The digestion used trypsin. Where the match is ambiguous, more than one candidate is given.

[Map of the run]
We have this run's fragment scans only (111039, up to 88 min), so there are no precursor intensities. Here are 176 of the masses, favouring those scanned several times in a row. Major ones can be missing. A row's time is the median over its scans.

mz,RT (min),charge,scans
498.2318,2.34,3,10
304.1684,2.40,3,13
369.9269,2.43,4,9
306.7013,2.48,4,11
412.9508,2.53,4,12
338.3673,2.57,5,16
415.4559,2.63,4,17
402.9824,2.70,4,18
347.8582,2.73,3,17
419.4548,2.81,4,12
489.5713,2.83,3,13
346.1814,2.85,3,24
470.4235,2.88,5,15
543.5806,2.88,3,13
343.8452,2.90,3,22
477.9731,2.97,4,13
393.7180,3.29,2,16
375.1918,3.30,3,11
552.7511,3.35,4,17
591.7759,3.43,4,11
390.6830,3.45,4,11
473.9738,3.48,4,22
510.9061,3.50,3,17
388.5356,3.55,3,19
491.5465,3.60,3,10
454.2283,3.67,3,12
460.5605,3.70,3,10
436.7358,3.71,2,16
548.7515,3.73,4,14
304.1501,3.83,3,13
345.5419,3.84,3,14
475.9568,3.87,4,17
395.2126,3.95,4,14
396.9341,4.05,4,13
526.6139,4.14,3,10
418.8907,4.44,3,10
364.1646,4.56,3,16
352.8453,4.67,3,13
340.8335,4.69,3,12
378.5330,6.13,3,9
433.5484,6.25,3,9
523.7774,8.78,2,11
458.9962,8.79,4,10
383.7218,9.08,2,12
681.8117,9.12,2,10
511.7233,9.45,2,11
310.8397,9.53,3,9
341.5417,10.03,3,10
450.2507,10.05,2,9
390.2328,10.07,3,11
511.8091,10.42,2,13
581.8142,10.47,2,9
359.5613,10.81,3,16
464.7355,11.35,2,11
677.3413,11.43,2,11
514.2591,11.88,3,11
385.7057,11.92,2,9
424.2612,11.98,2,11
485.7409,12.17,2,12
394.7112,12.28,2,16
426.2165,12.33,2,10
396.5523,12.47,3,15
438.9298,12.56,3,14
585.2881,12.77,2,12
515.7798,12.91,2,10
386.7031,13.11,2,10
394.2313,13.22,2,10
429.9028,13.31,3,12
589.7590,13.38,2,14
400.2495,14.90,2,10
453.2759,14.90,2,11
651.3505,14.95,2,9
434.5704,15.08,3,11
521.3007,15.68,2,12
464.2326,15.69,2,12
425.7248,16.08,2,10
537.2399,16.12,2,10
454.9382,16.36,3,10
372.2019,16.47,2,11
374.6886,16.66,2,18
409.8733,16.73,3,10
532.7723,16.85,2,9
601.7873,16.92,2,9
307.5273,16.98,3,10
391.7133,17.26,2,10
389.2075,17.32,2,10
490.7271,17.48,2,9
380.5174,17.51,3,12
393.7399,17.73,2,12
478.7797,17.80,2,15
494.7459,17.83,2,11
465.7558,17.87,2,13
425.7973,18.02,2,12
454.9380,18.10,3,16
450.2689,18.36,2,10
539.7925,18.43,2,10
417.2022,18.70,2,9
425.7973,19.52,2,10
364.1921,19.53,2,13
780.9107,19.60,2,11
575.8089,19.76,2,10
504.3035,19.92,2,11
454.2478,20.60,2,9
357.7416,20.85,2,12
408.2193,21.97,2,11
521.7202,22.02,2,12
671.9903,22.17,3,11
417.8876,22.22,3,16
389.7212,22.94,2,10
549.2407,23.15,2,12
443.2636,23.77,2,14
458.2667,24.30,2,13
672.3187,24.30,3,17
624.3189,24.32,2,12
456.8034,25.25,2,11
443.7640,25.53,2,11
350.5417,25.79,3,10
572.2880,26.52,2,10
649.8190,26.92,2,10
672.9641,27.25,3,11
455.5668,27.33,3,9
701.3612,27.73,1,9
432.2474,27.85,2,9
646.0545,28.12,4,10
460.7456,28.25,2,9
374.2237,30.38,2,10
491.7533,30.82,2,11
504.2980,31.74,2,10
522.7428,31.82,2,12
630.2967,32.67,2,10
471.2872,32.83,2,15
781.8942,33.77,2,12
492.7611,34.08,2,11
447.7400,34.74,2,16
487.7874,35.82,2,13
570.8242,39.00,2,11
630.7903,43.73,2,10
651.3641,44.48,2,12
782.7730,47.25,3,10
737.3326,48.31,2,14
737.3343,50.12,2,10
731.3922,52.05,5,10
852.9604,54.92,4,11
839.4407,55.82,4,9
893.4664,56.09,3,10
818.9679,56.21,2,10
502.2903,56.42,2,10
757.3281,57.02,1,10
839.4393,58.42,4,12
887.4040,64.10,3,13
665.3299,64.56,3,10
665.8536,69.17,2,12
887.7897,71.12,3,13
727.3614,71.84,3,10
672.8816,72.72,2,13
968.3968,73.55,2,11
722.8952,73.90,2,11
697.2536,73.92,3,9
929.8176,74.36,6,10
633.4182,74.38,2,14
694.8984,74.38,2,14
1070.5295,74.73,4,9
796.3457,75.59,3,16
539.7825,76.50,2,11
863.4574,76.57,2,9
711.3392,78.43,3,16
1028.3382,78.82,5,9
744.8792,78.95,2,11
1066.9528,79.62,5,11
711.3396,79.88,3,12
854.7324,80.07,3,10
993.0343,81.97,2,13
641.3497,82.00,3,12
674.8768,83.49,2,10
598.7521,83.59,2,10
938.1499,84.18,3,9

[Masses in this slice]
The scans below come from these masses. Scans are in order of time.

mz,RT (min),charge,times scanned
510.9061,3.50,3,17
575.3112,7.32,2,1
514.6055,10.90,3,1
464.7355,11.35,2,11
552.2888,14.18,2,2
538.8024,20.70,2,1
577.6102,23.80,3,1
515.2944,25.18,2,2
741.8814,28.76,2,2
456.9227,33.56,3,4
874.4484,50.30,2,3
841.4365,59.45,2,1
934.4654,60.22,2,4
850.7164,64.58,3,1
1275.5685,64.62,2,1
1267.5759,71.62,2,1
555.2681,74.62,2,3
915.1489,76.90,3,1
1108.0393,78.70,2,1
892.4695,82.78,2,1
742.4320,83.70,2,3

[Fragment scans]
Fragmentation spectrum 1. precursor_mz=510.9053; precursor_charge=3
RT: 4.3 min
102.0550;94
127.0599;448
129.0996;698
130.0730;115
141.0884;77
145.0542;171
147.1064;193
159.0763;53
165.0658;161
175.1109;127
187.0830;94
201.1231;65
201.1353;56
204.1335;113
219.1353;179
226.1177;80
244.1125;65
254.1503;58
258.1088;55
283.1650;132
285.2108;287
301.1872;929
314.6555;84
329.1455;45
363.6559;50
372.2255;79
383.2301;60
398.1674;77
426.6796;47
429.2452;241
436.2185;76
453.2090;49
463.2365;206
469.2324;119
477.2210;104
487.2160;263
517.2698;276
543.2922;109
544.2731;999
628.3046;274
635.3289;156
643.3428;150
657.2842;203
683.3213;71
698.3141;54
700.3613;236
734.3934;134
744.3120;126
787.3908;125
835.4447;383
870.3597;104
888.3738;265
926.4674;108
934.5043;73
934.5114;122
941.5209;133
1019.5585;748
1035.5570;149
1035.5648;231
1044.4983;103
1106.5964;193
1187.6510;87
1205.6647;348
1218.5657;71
Assignments:
- 204.13: y2
- 301.19: y3
- 372.23: y4
- 429.25: y5
- 544.27: y6
- 643.34: y7
- 700.36: y8
- 787.39: y9
- 1044.50: y12
- 487.22: b5
- 244.11: b5++
- 657.28: b7
- 329.15: b7++
- 744.31: b8
- 888.37: b10
- 363.66: b8-H2O++
- 870.36: b10-H2O
- 226.12: int GAP
- 258.11: int P[Oxidation]GS
- 102.06: imm E
Peptide: GDKGEP[Oxidation]GSSGVDGAPGK, more likely than not

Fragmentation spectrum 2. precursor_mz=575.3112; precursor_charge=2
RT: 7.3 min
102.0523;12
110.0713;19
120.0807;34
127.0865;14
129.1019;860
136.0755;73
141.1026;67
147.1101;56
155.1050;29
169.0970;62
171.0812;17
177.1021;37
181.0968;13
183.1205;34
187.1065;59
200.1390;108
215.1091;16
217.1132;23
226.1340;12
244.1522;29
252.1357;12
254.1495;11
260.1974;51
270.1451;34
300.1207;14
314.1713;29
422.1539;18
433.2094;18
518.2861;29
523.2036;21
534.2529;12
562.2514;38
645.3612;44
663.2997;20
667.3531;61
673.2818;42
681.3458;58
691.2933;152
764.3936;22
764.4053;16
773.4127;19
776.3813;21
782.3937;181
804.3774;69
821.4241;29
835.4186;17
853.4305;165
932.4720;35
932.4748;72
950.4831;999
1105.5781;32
Assignments:
- 260.20: y2
- 518.29: y4
- 681.35: y5
- 782.39: y6
- 853.43: y7
- 950.48: y8
- 200.14: b2
- 129.10: y1-H2O
- 835.42: y7-H2O
- 932.47: y8-H2O
- 226.13: b5-H2O++
- 141.10: int PA-CO
- 169.10: int PA
- 252.14: int PAT-H2O
- 270.15: int PAT
- 422.15: int YEE
- 433.21: int PATY
- 523.20: int TYEE
- 562.25: int PATYE
- 691.29: int PATYEE
- 136.08: imm Y
Peptide: AKPATYEEIK, almost certain

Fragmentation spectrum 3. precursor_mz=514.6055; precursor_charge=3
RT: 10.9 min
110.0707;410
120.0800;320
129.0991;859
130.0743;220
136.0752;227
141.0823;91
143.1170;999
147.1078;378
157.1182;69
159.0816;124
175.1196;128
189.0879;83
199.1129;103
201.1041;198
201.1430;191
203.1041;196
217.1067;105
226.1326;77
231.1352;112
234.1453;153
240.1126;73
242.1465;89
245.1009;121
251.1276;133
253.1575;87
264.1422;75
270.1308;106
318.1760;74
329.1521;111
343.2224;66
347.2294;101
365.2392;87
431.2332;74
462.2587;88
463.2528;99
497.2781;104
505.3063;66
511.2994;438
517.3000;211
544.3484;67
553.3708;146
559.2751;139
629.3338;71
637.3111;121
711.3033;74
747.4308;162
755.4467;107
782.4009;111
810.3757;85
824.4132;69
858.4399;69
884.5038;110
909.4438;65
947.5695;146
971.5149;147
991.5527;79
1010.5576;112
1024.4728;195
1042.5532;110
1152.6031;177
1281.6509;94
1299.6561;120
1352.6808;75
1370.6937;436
Assignments:
- 234.15: y2
- 347.23: y3
- 462.26: y4
- 747.43: y7
- 971.51: y9
- 1042.55: y10
- 1299.66: y12
- 1370.69: y13
- 1152.60: y11-H2O
- 1281.65: y12-H2O
- 1352.68: y13-H2O
- 143.12: a2
- 110.07: imm H
Peptide: AVAEQASHSVVDLSK selected as M+1, almost certain

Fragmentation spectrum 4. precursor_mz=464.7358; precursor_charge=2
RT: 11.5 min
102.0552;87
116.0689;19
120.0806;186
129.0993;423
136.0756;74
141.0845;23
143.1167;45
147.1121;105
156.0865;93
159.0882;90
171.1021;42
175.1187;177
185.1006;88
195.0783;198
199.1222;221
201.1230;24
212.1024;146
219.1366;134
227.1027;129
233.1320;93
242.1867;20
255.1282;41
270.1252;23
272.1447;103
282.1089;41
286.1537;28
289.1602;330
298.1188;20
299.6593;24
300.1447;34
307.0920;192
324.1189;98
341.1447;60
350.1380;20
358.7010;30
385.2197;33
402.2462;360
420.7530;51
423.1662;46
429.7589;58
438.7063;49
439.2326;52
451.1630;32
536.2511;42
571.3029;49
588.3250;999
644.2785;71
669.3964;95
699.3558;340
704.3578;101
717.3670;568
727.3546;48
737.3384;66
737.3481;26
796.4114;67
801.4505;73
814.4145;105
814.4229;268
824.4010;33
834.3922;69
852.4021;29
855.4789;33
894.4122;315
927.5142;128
Assignments:
- 175.12: y1
- 289.16: y2
- 402.25: y3
- 588.33: y4
- 717.37: y5
- 814.42: y6
- 212.10: b2
- 341.14: b3
- 385.22: y3-NH3
- 571.30: y4-NH3
- 286.15: y4-NH3++
- 699.36: y5-H2O
- 796.41: y6-H2O
- 195.08: b2-NH3
- 324.12: b3-NH3
- 227.10: int PE
- 102.06: imm E
Peptide: NPEWINR, almost certain

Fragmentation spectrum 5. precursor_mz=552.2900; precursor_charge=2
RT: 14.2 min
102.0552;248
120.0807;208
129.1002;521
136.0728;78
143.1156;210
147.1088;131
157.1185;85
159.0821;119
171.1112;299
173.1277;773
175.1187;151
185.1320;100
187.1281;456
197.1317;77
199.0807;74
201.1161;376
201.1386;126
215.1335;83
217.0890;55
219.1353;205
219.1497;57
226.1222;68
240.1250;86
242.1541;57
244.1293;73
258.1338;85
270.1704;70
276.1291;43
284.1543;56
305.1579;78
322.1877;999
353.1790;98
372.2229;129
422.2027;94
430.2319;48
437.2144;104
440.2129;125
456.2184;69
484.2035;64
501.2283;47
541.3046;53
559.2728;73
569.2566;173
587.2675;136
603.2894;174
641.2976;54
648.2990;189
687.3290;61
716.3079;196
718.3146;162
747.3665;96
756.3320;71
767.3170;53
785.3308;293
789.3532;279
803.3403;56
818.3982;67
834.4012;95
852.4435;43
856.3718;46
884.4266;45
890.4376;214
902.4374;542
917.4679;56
Assignments:
- 430.23: y4
- 559.27: y5
- 687.33: y6
- 834.40: y7
- 171.11: b2
- 917.47: b8
- 143.12: a2
- 102.06: imm E
- 120.08: imm F
Peptide: VAVFQEKDPA, highly likely

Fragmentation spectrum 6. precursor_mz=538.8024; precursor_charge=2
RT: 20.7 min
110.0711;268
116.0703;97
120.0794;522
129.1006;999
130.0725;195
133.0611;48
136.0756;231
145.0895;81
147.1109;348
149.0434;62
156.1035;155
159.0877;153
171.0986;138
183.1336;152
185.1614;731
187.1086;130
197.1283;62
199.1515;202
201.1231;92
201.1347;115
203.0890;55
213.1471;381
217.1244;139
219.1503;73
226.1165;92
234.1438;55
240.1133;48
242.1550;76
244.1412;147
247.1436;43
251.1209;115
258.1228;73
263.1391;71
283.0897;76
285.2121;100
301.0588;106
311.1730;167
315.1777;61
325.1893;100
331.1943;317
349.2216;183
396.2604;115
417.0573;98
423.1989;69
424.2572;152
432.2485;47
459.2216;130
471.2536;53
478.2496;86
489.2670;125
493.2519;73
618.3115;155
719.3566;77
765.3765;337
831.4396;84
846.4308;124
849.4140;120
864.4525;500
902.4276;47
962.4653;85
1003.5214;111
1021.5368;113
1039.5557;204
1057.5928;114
Assignments:
- 147.11: y1
- 234.14: y2
- 331.19: y3
- 432.25: y4
- 489.27: y5
- 618.31: y6
- 765.38: y7
- 864.45: y8
- 129.10: y1-H2O
- 471.25: y5-H2O
- 846.43: y8-H2O
- 185.16: a2
- 120.08: imm F
Peptide: VIVFEGTPSK, almost certain

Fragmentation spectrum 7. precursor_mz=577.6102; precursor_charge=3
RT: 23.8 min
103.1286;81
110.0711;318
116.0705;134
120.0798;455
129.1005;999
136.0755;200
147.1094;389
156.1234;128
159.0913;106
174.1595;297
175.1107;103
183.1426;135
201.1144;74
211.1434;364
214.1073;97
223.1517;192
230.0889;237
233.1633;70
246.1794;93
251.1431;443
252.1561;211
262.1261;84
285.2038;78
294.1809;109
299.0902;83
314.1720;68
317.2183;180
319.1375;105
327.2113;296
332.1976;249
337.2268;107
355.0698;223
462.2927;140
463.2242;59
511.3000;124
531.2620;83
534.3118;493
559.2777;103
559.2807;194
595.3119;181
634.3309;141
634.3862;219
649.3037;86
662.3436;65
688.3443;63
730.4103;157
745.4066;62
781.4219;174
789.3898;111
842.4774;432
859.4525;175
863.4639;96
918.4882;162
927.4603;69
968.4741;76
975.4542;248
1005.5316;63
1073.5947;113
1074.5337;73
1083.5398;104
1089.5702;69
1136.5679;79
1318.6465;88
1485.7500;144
Assignments:
- 688.34: y5
- 789.39: y6
- 975.45: y8
- 1074.53: y9
- 1318.65: y11
- 110.07: imm H
- 120.08: imm F
Peptide: NPSNPFVGETEQFHK, highly likely

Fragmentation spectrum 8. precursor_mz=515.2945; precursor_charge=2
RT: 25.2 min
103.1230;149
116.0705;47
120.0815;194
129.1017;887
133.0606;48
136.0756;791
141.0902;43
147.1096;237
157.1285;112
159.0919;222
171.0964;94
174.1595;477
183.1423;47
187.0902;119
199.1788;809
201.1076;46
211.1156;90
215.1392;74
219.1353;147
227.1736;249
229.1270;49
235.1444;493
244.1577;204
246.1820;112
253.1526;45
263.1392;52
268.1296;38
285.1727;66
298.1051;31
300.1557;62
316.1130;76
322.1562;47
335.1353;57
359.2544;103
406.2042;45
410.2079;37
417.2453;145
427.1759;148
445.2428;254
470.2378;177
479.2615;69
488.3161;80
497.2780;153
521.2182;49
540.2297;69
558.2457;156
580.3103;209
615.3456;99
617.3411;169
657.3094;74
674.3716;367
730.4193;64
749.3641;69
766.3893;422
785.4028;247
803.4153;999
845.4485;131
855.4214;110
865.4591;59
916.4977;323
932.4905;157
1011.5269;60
Assignments:
- 246.18: y2
- 488.32: y4
- 617.34: y5
- 674.37: y6
- 803.42: y7
- 916.50: y8
- 227.17: b2
- 129.10: y1-H2O
- 785.40: y7-H2O
- 766.39: b7-H2O
- 865.46: b8-H2O
- 199.18: a2
- 298.11: int EGE-H2O
- 300.16: int LEG
- 316.11: int EGE
Peptide: LLEGEELVK, almost certain

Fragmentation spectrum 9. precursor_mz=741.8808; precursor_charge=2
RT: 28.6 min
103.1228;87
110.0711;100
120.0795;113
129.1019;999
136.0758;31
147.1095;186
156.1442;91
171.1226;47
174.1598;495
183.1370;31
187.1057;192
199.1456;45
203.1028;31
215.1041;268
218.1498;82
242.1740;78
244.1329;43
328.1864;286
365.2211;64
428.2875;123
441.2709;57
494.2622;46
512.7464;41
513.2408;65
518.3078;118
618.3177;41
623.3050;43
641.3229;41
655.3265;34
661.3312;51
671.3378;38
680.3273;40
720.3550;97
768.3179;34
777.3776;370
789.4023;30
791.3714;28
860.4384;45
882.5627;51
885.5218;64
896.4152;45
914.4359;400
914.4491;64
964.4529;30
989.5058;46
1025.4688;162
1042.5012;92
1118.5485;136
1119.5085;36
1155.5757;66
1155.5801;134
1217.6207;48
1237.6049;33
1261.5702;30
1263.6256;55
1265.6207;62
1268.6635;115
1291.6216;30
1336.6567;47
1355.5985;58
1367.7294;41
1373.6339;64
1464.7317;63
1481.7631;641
Assignments:
- 218.15: y2
- 365.22: y3
- 494.26: y4
- 623.31: y5
- 720.36: y6
- 777.38: y7
- 914.44: y8
- 1042.50: y9
- 1155.58: y10
- 1268.66: y11
- 1367.73: y12
- 215.10: b2
- 328.19: b3
- 441.27: b4
- 989.51: b9
- 1118.55: b10
- 1265.62: b11
- 1336.66: b12
- 129.10: y1-H2O
- 1025.47: y9-NH3
- 512.75: y9-H2O++
- 513.24: y9-NH3++
- 187.11: a2
- 110.07: imm H
- 120.08: imm F
Peptide: DVLLQHGPEEFAK, almost certain

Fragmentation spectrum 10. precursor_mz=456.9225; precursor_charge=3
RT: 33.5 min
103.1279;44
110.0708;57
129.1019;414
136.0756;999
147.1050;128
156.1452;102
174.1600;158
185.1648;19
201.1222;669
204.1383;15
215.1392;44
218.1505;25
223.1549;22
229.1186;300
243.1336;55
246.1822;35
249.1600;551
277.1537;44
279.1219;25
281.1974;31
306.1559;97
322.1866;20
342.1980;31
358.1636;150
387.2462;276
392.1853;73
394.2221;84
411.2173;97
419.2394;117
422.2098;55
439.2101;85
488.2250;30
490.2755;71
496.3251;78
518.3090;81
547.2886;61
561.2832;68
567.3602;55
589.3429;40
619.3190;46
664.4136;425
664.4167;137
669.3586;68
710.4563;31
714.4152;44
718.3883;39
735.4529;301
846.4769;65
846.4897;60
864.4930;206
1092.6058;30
Assignments:
- 246.18: y2
- 496.33: y4
- 567.36: y5
- 664.41: y6
- 735.45: y7
- 864.49: y8
- 1092.61: y10
- 277.15: b2
- 392.19: b3
- 129.10: y1-H2O
- 846.48: y8-H2O
- 249.16: a2
- 201.12: int ID-CO
- 215.14: int LE-CO
- 229.12: int ID
- 243.13: int LE
- 306.16: int PAH
- 322.19: int AHI
- 358.16: int DLE
- 419.24: int PAHI
- 518.31: int PAHIV
- 110.07: imm H
- 136.08: imm Y
Peptide: YIDLEAPAHIVK, almost certain

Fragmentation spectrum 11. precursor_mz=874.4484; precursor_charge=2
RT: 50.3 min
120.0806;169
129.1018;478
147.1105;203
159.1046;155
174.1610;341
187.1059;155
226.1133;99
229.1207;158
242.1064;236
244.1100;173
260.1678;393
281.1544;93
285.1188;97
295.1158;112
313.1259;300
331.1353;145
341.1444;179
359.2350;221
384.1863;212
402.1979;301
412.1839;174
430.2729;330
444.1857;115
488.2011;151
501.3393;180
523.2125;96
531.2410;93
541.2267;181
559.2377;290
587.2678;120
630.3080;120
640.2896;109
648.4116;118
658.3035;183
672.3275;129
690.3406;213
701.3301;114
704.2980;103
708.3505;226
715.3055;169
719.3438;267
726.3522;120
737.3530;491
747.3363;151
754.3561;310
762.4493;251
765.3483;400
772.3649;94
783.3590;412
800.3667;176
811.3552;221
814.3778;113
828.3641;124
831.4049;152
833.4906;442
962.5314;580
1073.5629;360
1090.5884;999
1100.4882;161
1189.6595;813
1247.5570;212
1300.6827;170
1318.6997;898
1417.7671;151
Assignments:
- 147.11: y1
- 501.34: y5
- 648.41: y6
- 762.45: y7
- 833.49: y8
- 962.53: y9
- 1090.59: y10
- 1189.66: y11
- 1318.70: y12
- 1417.77: y13
- 559.24: b6
- 658.30: b7
- 1100.49: b11
- 1247.56: b12
- 129.10: y1-H2O
- 1073.56: y10-NH3
- 1300.68: y12-H2O
- 412.18: b5-H2O
- 541.23: b6-H2O
- 640.29: b7-H2O
- 531.24: a6
- 630.31: a7
- 187.11: int SV
- 229.12: int VE
- 120.08: imm F
Peptide: AN[Deamidated]GSVEVQEANFAAVLK, almost certain

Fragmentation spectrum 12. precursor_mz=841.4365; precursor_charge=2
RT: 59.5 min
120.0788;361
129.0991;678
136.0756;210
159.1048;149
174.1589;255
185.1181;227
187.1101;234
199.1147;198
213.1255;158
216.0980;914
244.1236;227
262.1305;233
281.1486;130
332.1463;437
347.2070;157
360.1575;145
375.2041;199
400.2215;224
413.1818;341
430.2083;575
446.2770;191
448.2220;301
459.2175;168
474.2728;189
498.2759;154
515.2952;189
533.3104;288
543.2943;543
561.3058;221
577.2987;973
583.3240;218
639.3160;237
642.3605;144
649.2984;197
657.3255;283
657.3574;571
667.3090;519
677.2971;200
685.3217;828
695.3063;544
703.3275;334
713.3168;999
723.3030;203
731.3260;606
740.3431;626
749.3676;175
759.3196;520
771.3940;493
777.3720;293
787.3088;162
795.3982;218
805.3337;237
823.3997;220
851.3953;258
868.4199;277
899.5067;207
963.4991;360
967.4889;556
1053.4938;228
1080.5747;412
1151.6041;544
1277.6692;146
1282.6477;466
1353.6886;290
Assignments:
- 577.30: y5
- 868.42: y7
- 967.49: y8
- 1080.57: y9
- 1151.60: y10
- 1282.65: y11
- 1353.69: y12
- 216.10: b2
- 400.22: b4
- 347.21: y3-H2O
- 851.40: y7-NH3
- 360.16: int PDF
- 120.08: imm F
- 136.08: imm Y
Peptide: TNLAMALVQYPDFAK, almost certain

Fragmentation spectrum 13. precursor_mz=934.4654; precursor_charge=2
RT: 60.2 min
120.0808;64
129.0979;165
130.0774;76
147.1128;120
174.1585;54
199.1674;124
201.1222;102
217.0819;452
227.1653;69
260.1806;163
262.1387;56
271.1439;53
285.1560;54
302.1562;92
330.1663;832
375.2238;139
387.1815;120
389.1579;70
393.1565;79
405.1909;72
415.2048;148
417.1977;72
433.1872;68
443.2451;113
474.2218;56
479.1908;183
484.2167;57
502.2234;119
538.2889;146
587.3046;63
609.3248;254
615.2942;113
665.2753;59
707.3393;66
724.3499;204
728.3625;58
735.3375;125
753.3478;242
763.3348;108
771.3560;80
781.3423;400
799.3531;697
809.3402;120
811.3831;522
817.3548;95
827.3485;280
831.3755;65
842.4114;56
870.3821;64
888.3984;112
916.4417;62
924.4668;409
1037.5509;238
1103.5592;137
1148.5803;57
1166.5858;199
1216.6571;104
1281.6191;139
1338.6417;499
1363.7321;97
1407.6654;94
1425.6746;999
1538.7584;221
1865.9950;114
Assignments:
- 147.11: y1
- 375.22: y3
- 538.29: y4
- 609.32: y5
- 724.35: y6
- 811.38: y7
- 924.47: y8
- 1037.55: y9
- 1166.59: y10
- 1281.62: y11
- 1338.64: y12
- 1425.67: y13
- 1538.76: y14
- 217.08: b2
- 330.17: b3
- 443.25: b4
- 587.30: b6
- 831.38: b8
- 1148.58: y10-H2O
- 1407.67: y13-H2O
- 201.12: int IS
Peptide: TDIISGDELLSDAYDLK, almost certain

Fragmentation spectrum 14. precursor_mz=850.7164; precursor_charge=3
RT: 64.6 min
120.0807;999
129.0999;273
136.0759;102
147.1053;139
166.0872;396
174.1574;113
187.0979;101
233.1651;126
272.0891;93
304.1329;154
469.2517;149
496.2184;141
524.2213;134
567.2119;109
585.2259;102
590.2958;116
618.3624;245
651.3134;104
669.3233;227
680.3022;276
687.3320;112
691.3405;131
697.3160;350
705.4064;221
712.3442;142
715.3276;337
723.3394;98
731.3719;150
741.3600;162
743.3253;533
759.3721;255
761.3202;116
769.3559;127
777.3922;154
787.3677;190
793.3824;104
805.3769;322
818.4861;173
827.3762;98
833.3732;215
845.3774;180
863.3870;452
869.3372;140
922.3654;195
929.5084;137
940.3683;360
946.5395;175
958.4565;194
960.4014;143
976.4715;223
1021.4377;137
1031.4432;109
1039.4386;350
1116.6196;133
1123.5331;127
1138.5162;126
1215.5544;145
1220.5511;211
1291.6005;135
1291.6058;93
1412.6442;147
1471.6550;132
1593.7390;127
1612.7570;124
Assignments:
- 166.09: y1
- 590.30: y5
- 691.34: y6
- 863.39: y8
- 976.47: y9
- 1123.53: y10
- 1412.64: y13
- 304.13: b3
- 524.22: b5
- 869.34: b8
- 940.37: b9
- 1039.44: b10
- 1138.52: b11
- 845.38: y8-H2O
- 958.46: y9-H2O
- 1220.55: y11-H2O
- 922.37: b9-H2O
- 1021.44: b10-H2O
- 129.10: a2
- 120.08: imm F
- 136.08: imm Y
Peptide: GVM[Oxidation]GYTEDAVVSSDFLGDTHSSIF, almost certain

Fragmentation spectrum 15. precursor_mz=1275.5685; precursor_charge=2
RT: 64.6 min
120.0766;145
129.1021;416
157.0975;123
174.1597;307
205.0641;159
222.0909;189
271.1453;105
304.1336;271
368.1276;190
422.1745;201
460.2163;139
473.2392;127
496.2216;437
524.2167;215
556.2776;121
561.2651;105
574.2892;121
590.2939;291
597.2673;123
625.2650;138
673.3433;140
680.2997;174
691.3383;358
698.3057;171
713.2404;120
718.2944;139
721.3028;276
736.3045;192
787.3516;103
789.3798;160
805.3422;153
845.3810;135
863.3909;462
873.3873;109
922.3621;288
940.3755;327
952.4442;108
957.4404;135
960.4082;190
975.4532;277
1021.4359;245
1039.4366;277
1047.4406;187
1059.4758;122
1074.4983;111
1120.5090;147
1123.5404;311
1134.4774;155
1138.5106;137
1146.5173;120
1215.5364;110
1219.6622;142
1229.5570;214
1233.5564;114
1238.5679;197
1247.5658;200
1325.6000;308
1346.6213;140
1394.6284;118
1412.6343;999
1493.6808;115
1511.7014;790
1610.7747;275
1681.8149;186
Same neutral mass as scan 14, at another charge and at about the same time. Shared peaks include that scan's b9, b10, b11, y5, y6, y8, y10 and y13.
Assignments:
- 590.29: y5
- 691.34: y6
- 863.39: y8
- 1123.54: y10
- 1238.57: y11
- 1325.60: y12
- 1412.63: y13
- 1511.70: y14
- 1610.77: y15
- 1681.81: y16
- 157.10: b2
- 304.13: b3
- 524.22: b5
- 625.27: b6
- 940.38: b9
- 1039.44: b10
- 1138.51: b11
- 845.38: y8-H2O
- 1394.63: y13-H2O
- 1493.68: y14-H2O
- 460.22: b5-CH4SO
- 561.27: b6-CH4SO
- 736.30: b7-H2O
- 805.34: b8-CH4SO
- 922.36: b9-H2O
- 1021.44: b10-H2O
- 1120.51: b11-H2O
- 129.10: a2
- 496.22: a5
- 597.27: a6
- 205.06: int M[Oxidation]G
- 368.13: int M[Oxidation]GY
Peptide: GVM[Oxidation]GYTEDAVVSSDFLGDTHSSIF, almost certain

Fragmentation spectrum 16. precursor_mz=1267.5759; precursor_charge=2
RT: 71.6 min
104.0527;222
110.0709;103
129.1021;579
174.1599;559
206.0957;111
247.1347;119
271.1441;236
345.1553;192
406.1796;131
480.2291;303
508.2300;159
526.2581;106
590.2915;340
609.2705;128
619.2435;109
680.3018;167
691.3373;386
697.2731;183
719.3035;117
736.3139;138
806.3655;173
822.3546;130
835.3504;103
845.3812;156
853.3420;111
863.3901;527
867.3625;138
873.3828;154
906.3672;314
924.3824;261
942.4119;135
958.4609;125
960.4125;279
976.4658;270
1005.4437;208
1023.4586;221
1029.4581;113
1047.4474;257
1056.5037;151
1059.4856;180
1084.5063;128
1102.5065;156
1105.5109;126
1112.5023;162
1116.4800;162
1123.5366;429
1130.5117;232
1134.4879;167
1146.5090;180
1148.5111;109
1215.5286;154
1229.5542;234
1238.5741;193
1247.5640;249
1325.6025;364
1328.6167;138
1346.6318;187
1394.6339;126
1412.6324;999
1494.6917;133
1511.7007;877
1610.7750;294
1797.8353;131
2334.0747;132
Against scan 15, this peptide measures about 15.99 Da lighter. Recurring here: scan 15's y6, y8, y10, y11, y12, y13, y14 and y15. Moved by the same mass: scan 15's b5 to 508.23, b6 to 609.27, b9 to 924.38, b10 to 1023.46.
Assignments:
- 590.29: y5
- 691.34: y6
- 806.37: y7
- 863.39: y8
- 976.47: y9
- 1123.54: y10
- 1238.57: y11
- 1325.60: y12
- 1412.63: y13
- 1511.70: y14
- 1610.78: y15
- 345.16: b4
- 508.23: b5
- 609.27: b6
- 853.34: b8
- 924.38: b9
- 1023.46: b10
- 845.38: y8-H2O
- 958.46: y9-H2O
- 1105.51: y10-H2O
- 1394.63: y13-H2O
- 906.37: b9-H2O
- 1005.44: b10-H2O
- 129.10: a2
- 480.23: a5
- 104.05: imm M
- 110.07: imm H
Peptide: GVMGYTEDAVVSSDFLGDTHSSIF, almost certain

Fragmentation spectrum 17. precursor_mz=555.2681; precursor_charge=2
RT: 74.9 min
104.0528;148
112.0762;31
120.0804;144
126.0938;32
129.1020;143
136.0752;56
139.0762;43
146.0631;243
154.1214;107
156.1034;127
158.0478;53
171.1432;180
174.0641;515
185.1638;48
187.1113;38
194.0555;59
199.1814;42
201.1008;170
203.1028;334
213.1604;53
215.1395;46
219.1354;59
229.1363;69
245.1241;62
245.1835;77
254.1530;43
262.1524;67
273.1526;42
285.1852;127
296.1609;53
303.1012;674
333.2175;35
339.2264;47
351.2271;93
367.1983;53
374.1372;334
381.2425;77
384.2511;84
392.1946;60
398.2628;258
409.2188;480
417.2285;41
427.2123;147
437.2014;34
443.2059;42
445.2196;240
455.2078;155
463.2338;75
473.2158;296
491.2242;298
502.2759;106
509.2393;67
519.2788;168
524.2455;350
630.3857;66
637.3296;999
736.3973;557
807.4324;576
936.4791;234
Assignments:
- 262.15: y2
- 409.22: y3
- 524.25: y4
- 637.33: y5
- 736.40: y6
- 807.43: y7
- 936.48: y8
- 303.10: b2
- 374.14: b3
- 245.12: y2-NH3
- 392.19: y3-NH3
- 146.06: a1
- 185.16: int VL-CO
- 213.16: int VL
- 104.05: imm M
- 120.08: imm F
Peptide: [Acetyl]-MEAVLDFSR, almost certain

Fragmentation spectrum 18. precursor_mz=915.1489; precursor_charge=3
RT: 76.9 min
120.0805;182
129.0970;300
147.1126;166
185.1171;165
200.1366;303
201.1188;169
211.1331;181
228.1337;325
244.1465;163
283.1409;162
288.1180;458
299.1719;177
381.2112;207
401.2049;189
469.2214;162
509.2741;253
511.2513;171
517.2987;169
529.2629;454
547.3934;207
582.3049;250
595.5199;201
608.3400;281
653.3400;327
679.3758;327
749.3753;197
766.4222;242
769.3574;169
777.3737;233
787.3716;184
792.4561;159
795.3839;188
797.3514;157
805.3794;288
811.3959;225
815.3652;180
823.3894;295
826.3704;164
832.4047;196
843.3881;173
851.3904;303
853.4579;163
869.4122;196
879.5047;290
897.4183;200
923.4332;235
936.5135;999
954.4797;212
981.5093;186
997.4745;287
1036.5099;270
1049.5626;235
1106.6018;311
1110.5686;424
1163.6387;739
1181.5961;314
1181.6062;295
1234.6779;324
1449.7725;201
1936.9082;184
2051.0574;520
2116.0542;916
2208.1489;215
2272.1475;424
Assignments:
- 147.11: y1
- 381.21: y3
- 509.27: y4
- 608.34: y5
- 679.38: y6
- 792.46: y7
- 879.50: y8
- 936.51: y9
- 1163.64: y12
- 1234.68: y13
- 1449.77: y16
- 288.12: b3
- 401.20: b4
- 529.26: b5
- 811.40: b8
- 997.47: b9
- 1110.57: b10
- 1181.60: b11
- 511.25: b5-H2O
- 228.13: int GGL
- 283.14: int QPG
- 299.17: int AVQ
- 469.22: int PGQW
- 582.30: int PGQWI
- 653.34: int PGQWIA
Peptide: TADLQPGQWIAISGAAGGLGSLAVQYAK, almost certain

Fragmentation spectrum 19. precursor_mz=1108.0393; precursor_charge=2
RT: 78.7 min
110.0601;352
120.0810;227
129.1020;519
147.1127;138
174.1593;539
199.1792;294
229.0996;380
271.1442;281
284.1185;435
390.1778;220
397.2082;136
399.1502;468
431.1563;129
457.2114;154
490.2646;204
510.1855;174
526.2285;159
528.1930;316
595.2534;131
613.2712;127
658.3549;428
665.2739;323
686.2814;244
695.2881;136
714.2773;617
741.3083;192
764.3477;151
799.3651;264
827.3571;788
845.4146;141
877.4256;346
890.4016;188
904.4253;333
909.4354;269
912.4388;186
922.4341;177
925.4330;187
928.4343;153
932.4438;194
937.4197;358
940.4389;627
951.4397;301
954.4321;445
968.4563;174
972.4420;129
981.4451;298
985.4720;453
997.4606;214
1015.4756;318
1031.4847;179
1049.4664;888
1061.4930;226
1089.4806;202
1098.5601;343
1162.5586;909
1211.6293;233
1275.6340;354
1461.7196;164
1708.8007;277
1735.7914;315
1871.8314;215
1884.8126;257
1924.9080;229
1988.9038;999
Assignments:
- 390.18: y3
- 665.27: y5
- 764.35: y6
- 877.43: y7
- 1049.47: y9
- 1162.56: y10
- 1275.63: y11
- 1461.72: y12
- 1988.90: y17
- 940.44: b8
- 985.47: y9-CH4SO
- 1098.56: y10-CH4SO
- 937.42: y16-H2O++
- 1924.91: y17-CH4SO
- 922.43: b8-H2O
- 199.18: a2
- 397.21: int IPGE
- 399.15: int PGED
- 431.16: int DEW
- 528.19: int PGEDE
- 714.28: int PGEDEW
Peptide: LIPGEDEWILGDLVM[Oxidation]QHAY, almost certain

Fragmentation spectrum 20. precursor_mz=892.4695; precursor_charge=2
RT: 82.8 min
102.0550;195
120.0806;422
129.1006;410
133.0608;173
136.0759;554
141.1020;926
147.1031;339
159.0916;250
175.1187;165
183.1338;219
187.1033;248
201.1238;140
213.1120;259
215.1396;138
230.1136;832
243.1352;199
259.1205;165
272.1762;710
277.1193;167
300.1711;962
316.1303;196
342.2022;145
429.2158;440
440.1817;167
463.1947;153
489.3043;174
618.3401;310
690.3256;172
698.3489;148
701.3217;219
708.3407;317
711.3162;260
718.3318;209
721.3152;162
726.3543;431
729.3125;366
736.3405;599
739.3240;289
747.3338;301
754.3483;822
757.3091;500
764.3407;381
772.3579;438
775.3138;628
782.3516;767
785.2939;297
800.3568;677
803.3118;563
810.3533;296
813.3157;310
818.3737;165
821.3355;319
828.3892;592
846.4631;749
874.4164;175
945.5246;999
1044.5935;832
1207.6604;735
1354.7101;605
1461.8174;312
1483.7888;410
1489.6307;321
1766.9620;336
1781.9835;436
Assignments:
- 489.30: y4
- 618.34: y5
- 846.46: y7
- 945.52: y8
- 1044.59: y9
- 1207.66: y10
- 1354.71: y11
- 1483.79: y12
- 300.17: b2
- 429.22: b3
- 272.18: a2
- 440.18: int EFY
- 102.06: imm E
- 120.08: imm F
- 136.08: imm Y
- 159.09: imm W
Peptide: LWEFYVVDIEQTLK selected as M+1, almost certain

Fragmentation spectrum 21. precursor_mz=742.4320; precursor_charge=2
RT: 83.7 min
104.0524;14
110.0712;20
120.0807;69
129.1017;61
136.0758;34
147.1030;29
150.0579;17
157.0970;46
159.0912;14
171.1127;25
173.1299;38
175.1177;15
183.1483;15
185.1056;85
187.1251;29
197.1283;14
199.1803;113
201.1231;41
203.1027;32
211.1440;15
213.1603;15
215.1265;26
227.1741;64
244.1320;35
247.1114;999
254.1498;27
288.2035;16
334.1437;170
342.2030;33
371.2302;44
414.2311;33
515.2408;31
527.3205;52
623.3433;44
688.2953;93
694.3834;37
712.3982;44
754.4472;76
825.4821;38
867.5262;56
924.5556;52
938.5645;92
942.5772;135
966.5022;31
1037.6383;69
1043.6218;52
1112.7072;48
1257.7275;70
Assignments:
- 150.06: y1
- 247.11: y2
- 334.14: y3
- 227.17: b2
- 371.23: b4
- 754.45: b9
- 867.53: b10
- 938.56: b11
- 1037.64: b12
- 712.40: y7-H2O
- 199.18: a2
- 129.10: int GV-CO
- 157.10: int GV
- 171.11: int GL
- 173.13: int IS-CO
- 201.12: int IS
- 213.16: int VL
- 104.05: imm M
Peptide: IISGLGVGGIAVLSPM, almost certain

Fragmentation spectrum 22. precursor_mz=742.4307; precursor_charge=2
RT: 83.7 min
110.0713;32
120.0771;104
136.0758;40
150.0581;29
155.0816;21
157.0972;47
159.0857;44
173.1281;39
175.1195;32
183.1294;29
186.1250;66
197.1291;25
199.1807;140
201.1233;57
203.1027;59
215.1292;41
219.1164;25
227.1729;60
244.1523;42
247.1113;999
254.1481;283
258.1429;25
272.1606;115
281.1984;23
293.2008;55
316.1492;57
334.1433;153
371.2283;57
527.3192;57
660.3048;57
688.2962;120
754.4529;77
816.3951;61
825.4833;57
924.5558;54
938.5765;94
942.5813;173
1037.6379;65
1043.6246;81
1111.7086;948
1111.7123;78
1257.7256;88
The same precursor as scan 21 and at about the same time. Shared peaks include scan 21's b2, b4, b9, b11, b12, y1, y2 and y3.
Assignments:
- 150.06: y1
- 247.11: y2
- 334.14: y3
- 227.17: b2
- 371.23: b4
- 754.45: b9
- 938.58: b11
- 1037.64: b12
- 199.18: a2
- 258.14: int ISG
Peptide: IISGLGVGGIAVLSPM, almost certain

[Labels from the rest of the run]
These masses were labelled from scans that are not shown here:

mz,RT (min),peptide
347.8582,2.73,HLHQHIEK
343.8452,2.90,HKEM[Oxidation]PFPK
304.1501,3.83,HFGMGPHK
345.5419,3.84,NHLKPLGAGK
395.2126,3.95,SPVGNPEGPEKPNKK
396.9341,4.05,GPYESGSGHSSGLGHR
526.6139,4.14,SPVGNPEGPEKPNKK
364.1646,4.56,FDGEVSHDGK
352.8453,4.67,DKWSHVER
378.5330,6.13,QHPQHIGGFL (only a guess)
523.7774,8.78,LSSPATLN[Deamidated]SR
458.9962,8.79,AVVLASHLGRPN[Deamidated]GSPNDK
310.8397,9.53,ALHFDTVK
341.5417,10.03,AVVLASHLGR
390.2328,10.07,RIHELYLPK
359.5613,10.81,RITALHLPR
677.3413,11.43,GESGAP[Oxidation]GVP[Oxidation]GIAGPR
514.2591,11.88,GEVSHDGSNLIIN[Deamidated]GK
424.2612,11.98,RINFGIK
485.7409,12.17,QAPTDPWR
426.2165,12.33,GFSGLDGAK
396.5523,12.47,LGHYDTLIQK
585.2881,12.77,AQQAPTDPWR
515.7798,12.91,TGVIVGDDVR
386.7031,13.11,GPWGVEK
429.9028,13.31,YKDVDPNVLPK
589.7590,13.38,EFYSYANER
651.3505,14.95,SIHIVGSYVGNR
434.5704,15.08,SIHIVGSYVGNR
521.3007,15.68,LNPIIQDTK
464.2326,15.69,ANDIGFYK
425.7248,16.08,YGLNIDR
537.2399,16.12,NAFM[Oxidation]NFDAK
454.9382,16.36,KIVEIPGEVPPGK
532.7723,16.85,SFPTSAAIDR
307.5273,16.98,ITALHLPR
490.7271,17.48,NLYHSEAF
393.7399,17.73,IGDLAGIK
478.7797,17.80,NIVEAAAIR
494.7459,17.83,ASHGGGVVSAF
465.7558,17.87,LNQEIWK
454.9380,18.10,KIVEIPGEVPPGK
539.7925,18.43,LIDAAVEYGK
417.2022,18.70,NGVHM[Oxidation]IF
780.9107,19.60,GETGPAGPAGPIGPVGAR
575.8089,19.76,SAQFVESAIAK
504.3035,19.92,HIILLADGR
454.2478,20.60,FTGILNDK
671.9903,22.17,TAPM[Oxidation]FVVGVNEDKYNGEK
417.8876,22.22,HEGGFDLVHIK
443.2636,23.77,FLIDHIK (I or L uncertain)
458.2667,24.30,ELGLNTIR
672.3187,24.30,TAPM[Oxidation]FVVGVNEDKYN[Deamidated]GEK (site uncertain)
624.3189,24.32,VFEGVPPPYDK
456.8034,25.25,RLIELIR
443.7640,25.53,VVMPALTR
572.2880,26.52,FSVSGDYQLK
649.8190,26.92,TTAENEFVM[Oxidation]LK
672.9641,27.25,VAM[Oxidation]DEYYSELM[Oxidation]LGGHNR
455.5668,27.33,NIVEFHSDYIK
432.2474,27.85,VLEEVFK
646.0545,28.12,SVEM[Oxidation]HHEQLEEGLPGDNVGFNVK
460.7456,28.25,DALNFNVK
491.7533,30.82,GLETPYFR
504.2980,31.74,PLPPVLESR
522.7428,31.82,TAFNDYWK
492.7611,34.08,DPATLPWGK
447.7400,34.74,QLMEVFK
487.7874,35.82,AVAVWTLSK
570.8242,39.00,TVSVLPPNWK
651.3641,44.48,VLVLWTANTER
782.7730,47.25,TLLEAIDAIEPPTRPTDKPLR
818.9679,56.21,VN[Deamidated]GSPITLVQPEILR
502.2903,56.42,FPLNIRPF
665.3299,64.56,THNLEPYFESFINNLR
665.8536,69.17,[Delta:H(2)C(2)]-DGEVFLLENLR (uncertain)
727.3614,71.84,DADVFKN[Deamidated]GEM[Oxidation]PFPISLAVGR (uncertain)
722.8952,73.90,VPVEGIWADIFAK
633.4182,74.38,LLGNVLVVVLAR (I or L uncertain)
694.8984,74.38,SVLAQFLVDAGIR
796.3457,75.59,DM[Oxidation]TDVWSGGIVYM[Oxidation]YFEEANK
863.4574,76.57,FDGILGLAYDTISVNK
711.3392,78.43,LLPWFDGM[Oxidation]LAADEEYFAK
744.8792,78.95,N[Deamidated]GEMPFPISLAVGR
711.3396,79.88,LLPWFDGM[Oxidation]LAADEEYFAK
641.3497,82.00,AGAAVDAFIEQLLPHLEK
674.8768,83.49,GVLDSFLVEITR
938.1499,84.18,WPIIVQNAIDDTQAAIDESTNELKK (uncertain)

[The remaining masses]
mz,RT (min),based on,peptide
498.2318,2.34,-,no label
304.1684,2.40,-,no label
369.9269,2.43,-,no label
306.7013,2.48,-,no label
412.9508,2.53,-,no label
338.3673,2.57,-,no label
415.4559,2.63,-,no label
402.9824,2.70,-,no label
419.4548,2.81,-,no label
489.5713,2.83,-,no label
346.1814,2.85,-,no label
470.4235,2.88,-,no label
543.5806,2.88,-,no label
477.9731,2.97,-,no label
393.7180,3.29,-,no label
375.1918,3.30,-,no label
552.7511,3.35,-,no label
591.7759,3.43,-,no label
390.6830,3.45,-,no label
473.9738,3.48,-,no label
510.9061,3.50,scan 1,GDKGEP[Oxidation]GSSGVDGAPGK (uncertain)
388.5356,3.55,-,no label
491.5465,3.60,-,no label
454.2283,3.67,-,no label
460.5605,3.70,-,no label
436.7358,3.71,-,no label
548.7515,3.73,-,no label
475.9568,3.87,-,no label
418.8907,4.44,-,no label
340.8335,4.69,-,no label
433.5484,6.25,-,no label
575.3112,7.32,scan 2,AKPATYEEIK
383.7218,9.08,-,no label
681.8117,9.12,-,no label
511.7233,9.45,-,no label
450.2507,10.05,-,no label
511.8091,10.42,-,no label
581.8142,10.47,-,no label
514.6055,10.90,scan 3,AVAEQASHSVVDLSK selected as M+1
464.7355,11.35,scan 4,NPEWINR
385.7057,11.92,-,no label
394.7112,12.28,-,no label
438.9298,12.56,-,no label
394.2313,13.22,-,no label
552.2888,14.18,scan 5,VAVFQEKDPA
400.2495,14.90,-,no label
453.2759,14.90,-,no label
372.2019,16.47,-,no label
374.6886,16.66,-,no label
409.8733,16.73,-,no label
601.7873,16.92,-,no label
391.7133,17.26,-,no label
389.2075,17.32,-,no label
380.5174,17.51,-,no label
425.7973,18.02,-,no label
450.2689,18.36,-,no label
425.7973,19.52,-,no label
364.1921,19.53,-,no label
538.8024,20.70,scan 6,VIVFEGTPSK
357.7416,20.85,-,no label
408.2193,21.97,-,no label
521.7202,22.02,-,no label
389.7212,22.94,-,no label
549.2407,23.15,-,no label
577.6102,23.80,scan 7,NPSNPFVGETEQFHK
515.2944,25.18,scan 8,LLEGEELVK
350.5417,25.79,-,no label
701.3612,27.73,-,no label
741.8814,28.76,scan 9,DVLLQHGPEEFAK
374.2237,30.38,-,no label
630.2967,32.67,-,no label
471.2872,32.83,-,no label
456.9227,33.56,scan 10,YIDLEAPAHIVK
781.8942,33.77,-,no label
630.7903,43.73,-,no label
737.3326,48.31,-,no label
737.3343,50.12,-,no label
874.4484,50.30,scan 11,AN[Deamidated]GSVEVQEANFAAVLK
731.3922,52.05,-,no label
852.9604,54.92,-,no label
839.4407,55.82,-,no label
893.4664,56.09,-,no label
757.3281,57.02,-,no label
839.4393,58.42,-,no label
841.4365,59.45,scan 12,TNLAMALVQYPDFAK
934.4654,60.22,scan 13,TDIISGDELLSDAYDLK
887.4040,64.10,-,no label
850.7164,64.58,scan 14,GVM[Oxidation]GYTEDAVVSSDFLGDTHSSIF
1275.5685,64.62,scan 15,GVM[Oxidation]GYTEDAVVSSDFLGDTHSSIF
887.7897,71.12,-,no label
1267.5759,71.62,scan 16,GVMGYTEDAVVSSDFLGDTHSSIF
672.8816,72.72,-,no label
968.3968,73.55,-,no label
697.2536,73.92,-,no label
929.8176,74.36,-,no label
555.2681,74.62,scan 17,[Acetyl]-MEAVLDFSR
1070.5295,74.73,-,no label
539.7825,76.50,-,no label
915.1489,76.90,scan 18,TADLQPGQWIAISGAAGGLGSLAVQYAK
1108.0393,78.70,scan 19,LIPGEDEWILGDLVM[Oxidation]QHAY
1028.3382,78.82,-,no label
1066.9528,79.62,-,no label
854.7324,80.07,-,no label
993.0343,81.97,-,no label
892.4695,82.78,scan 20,LWEFYVVDIEQTLK selected as M+1
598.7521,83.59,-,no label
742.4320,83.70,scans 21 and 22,IISGLGVGGIAVLSPM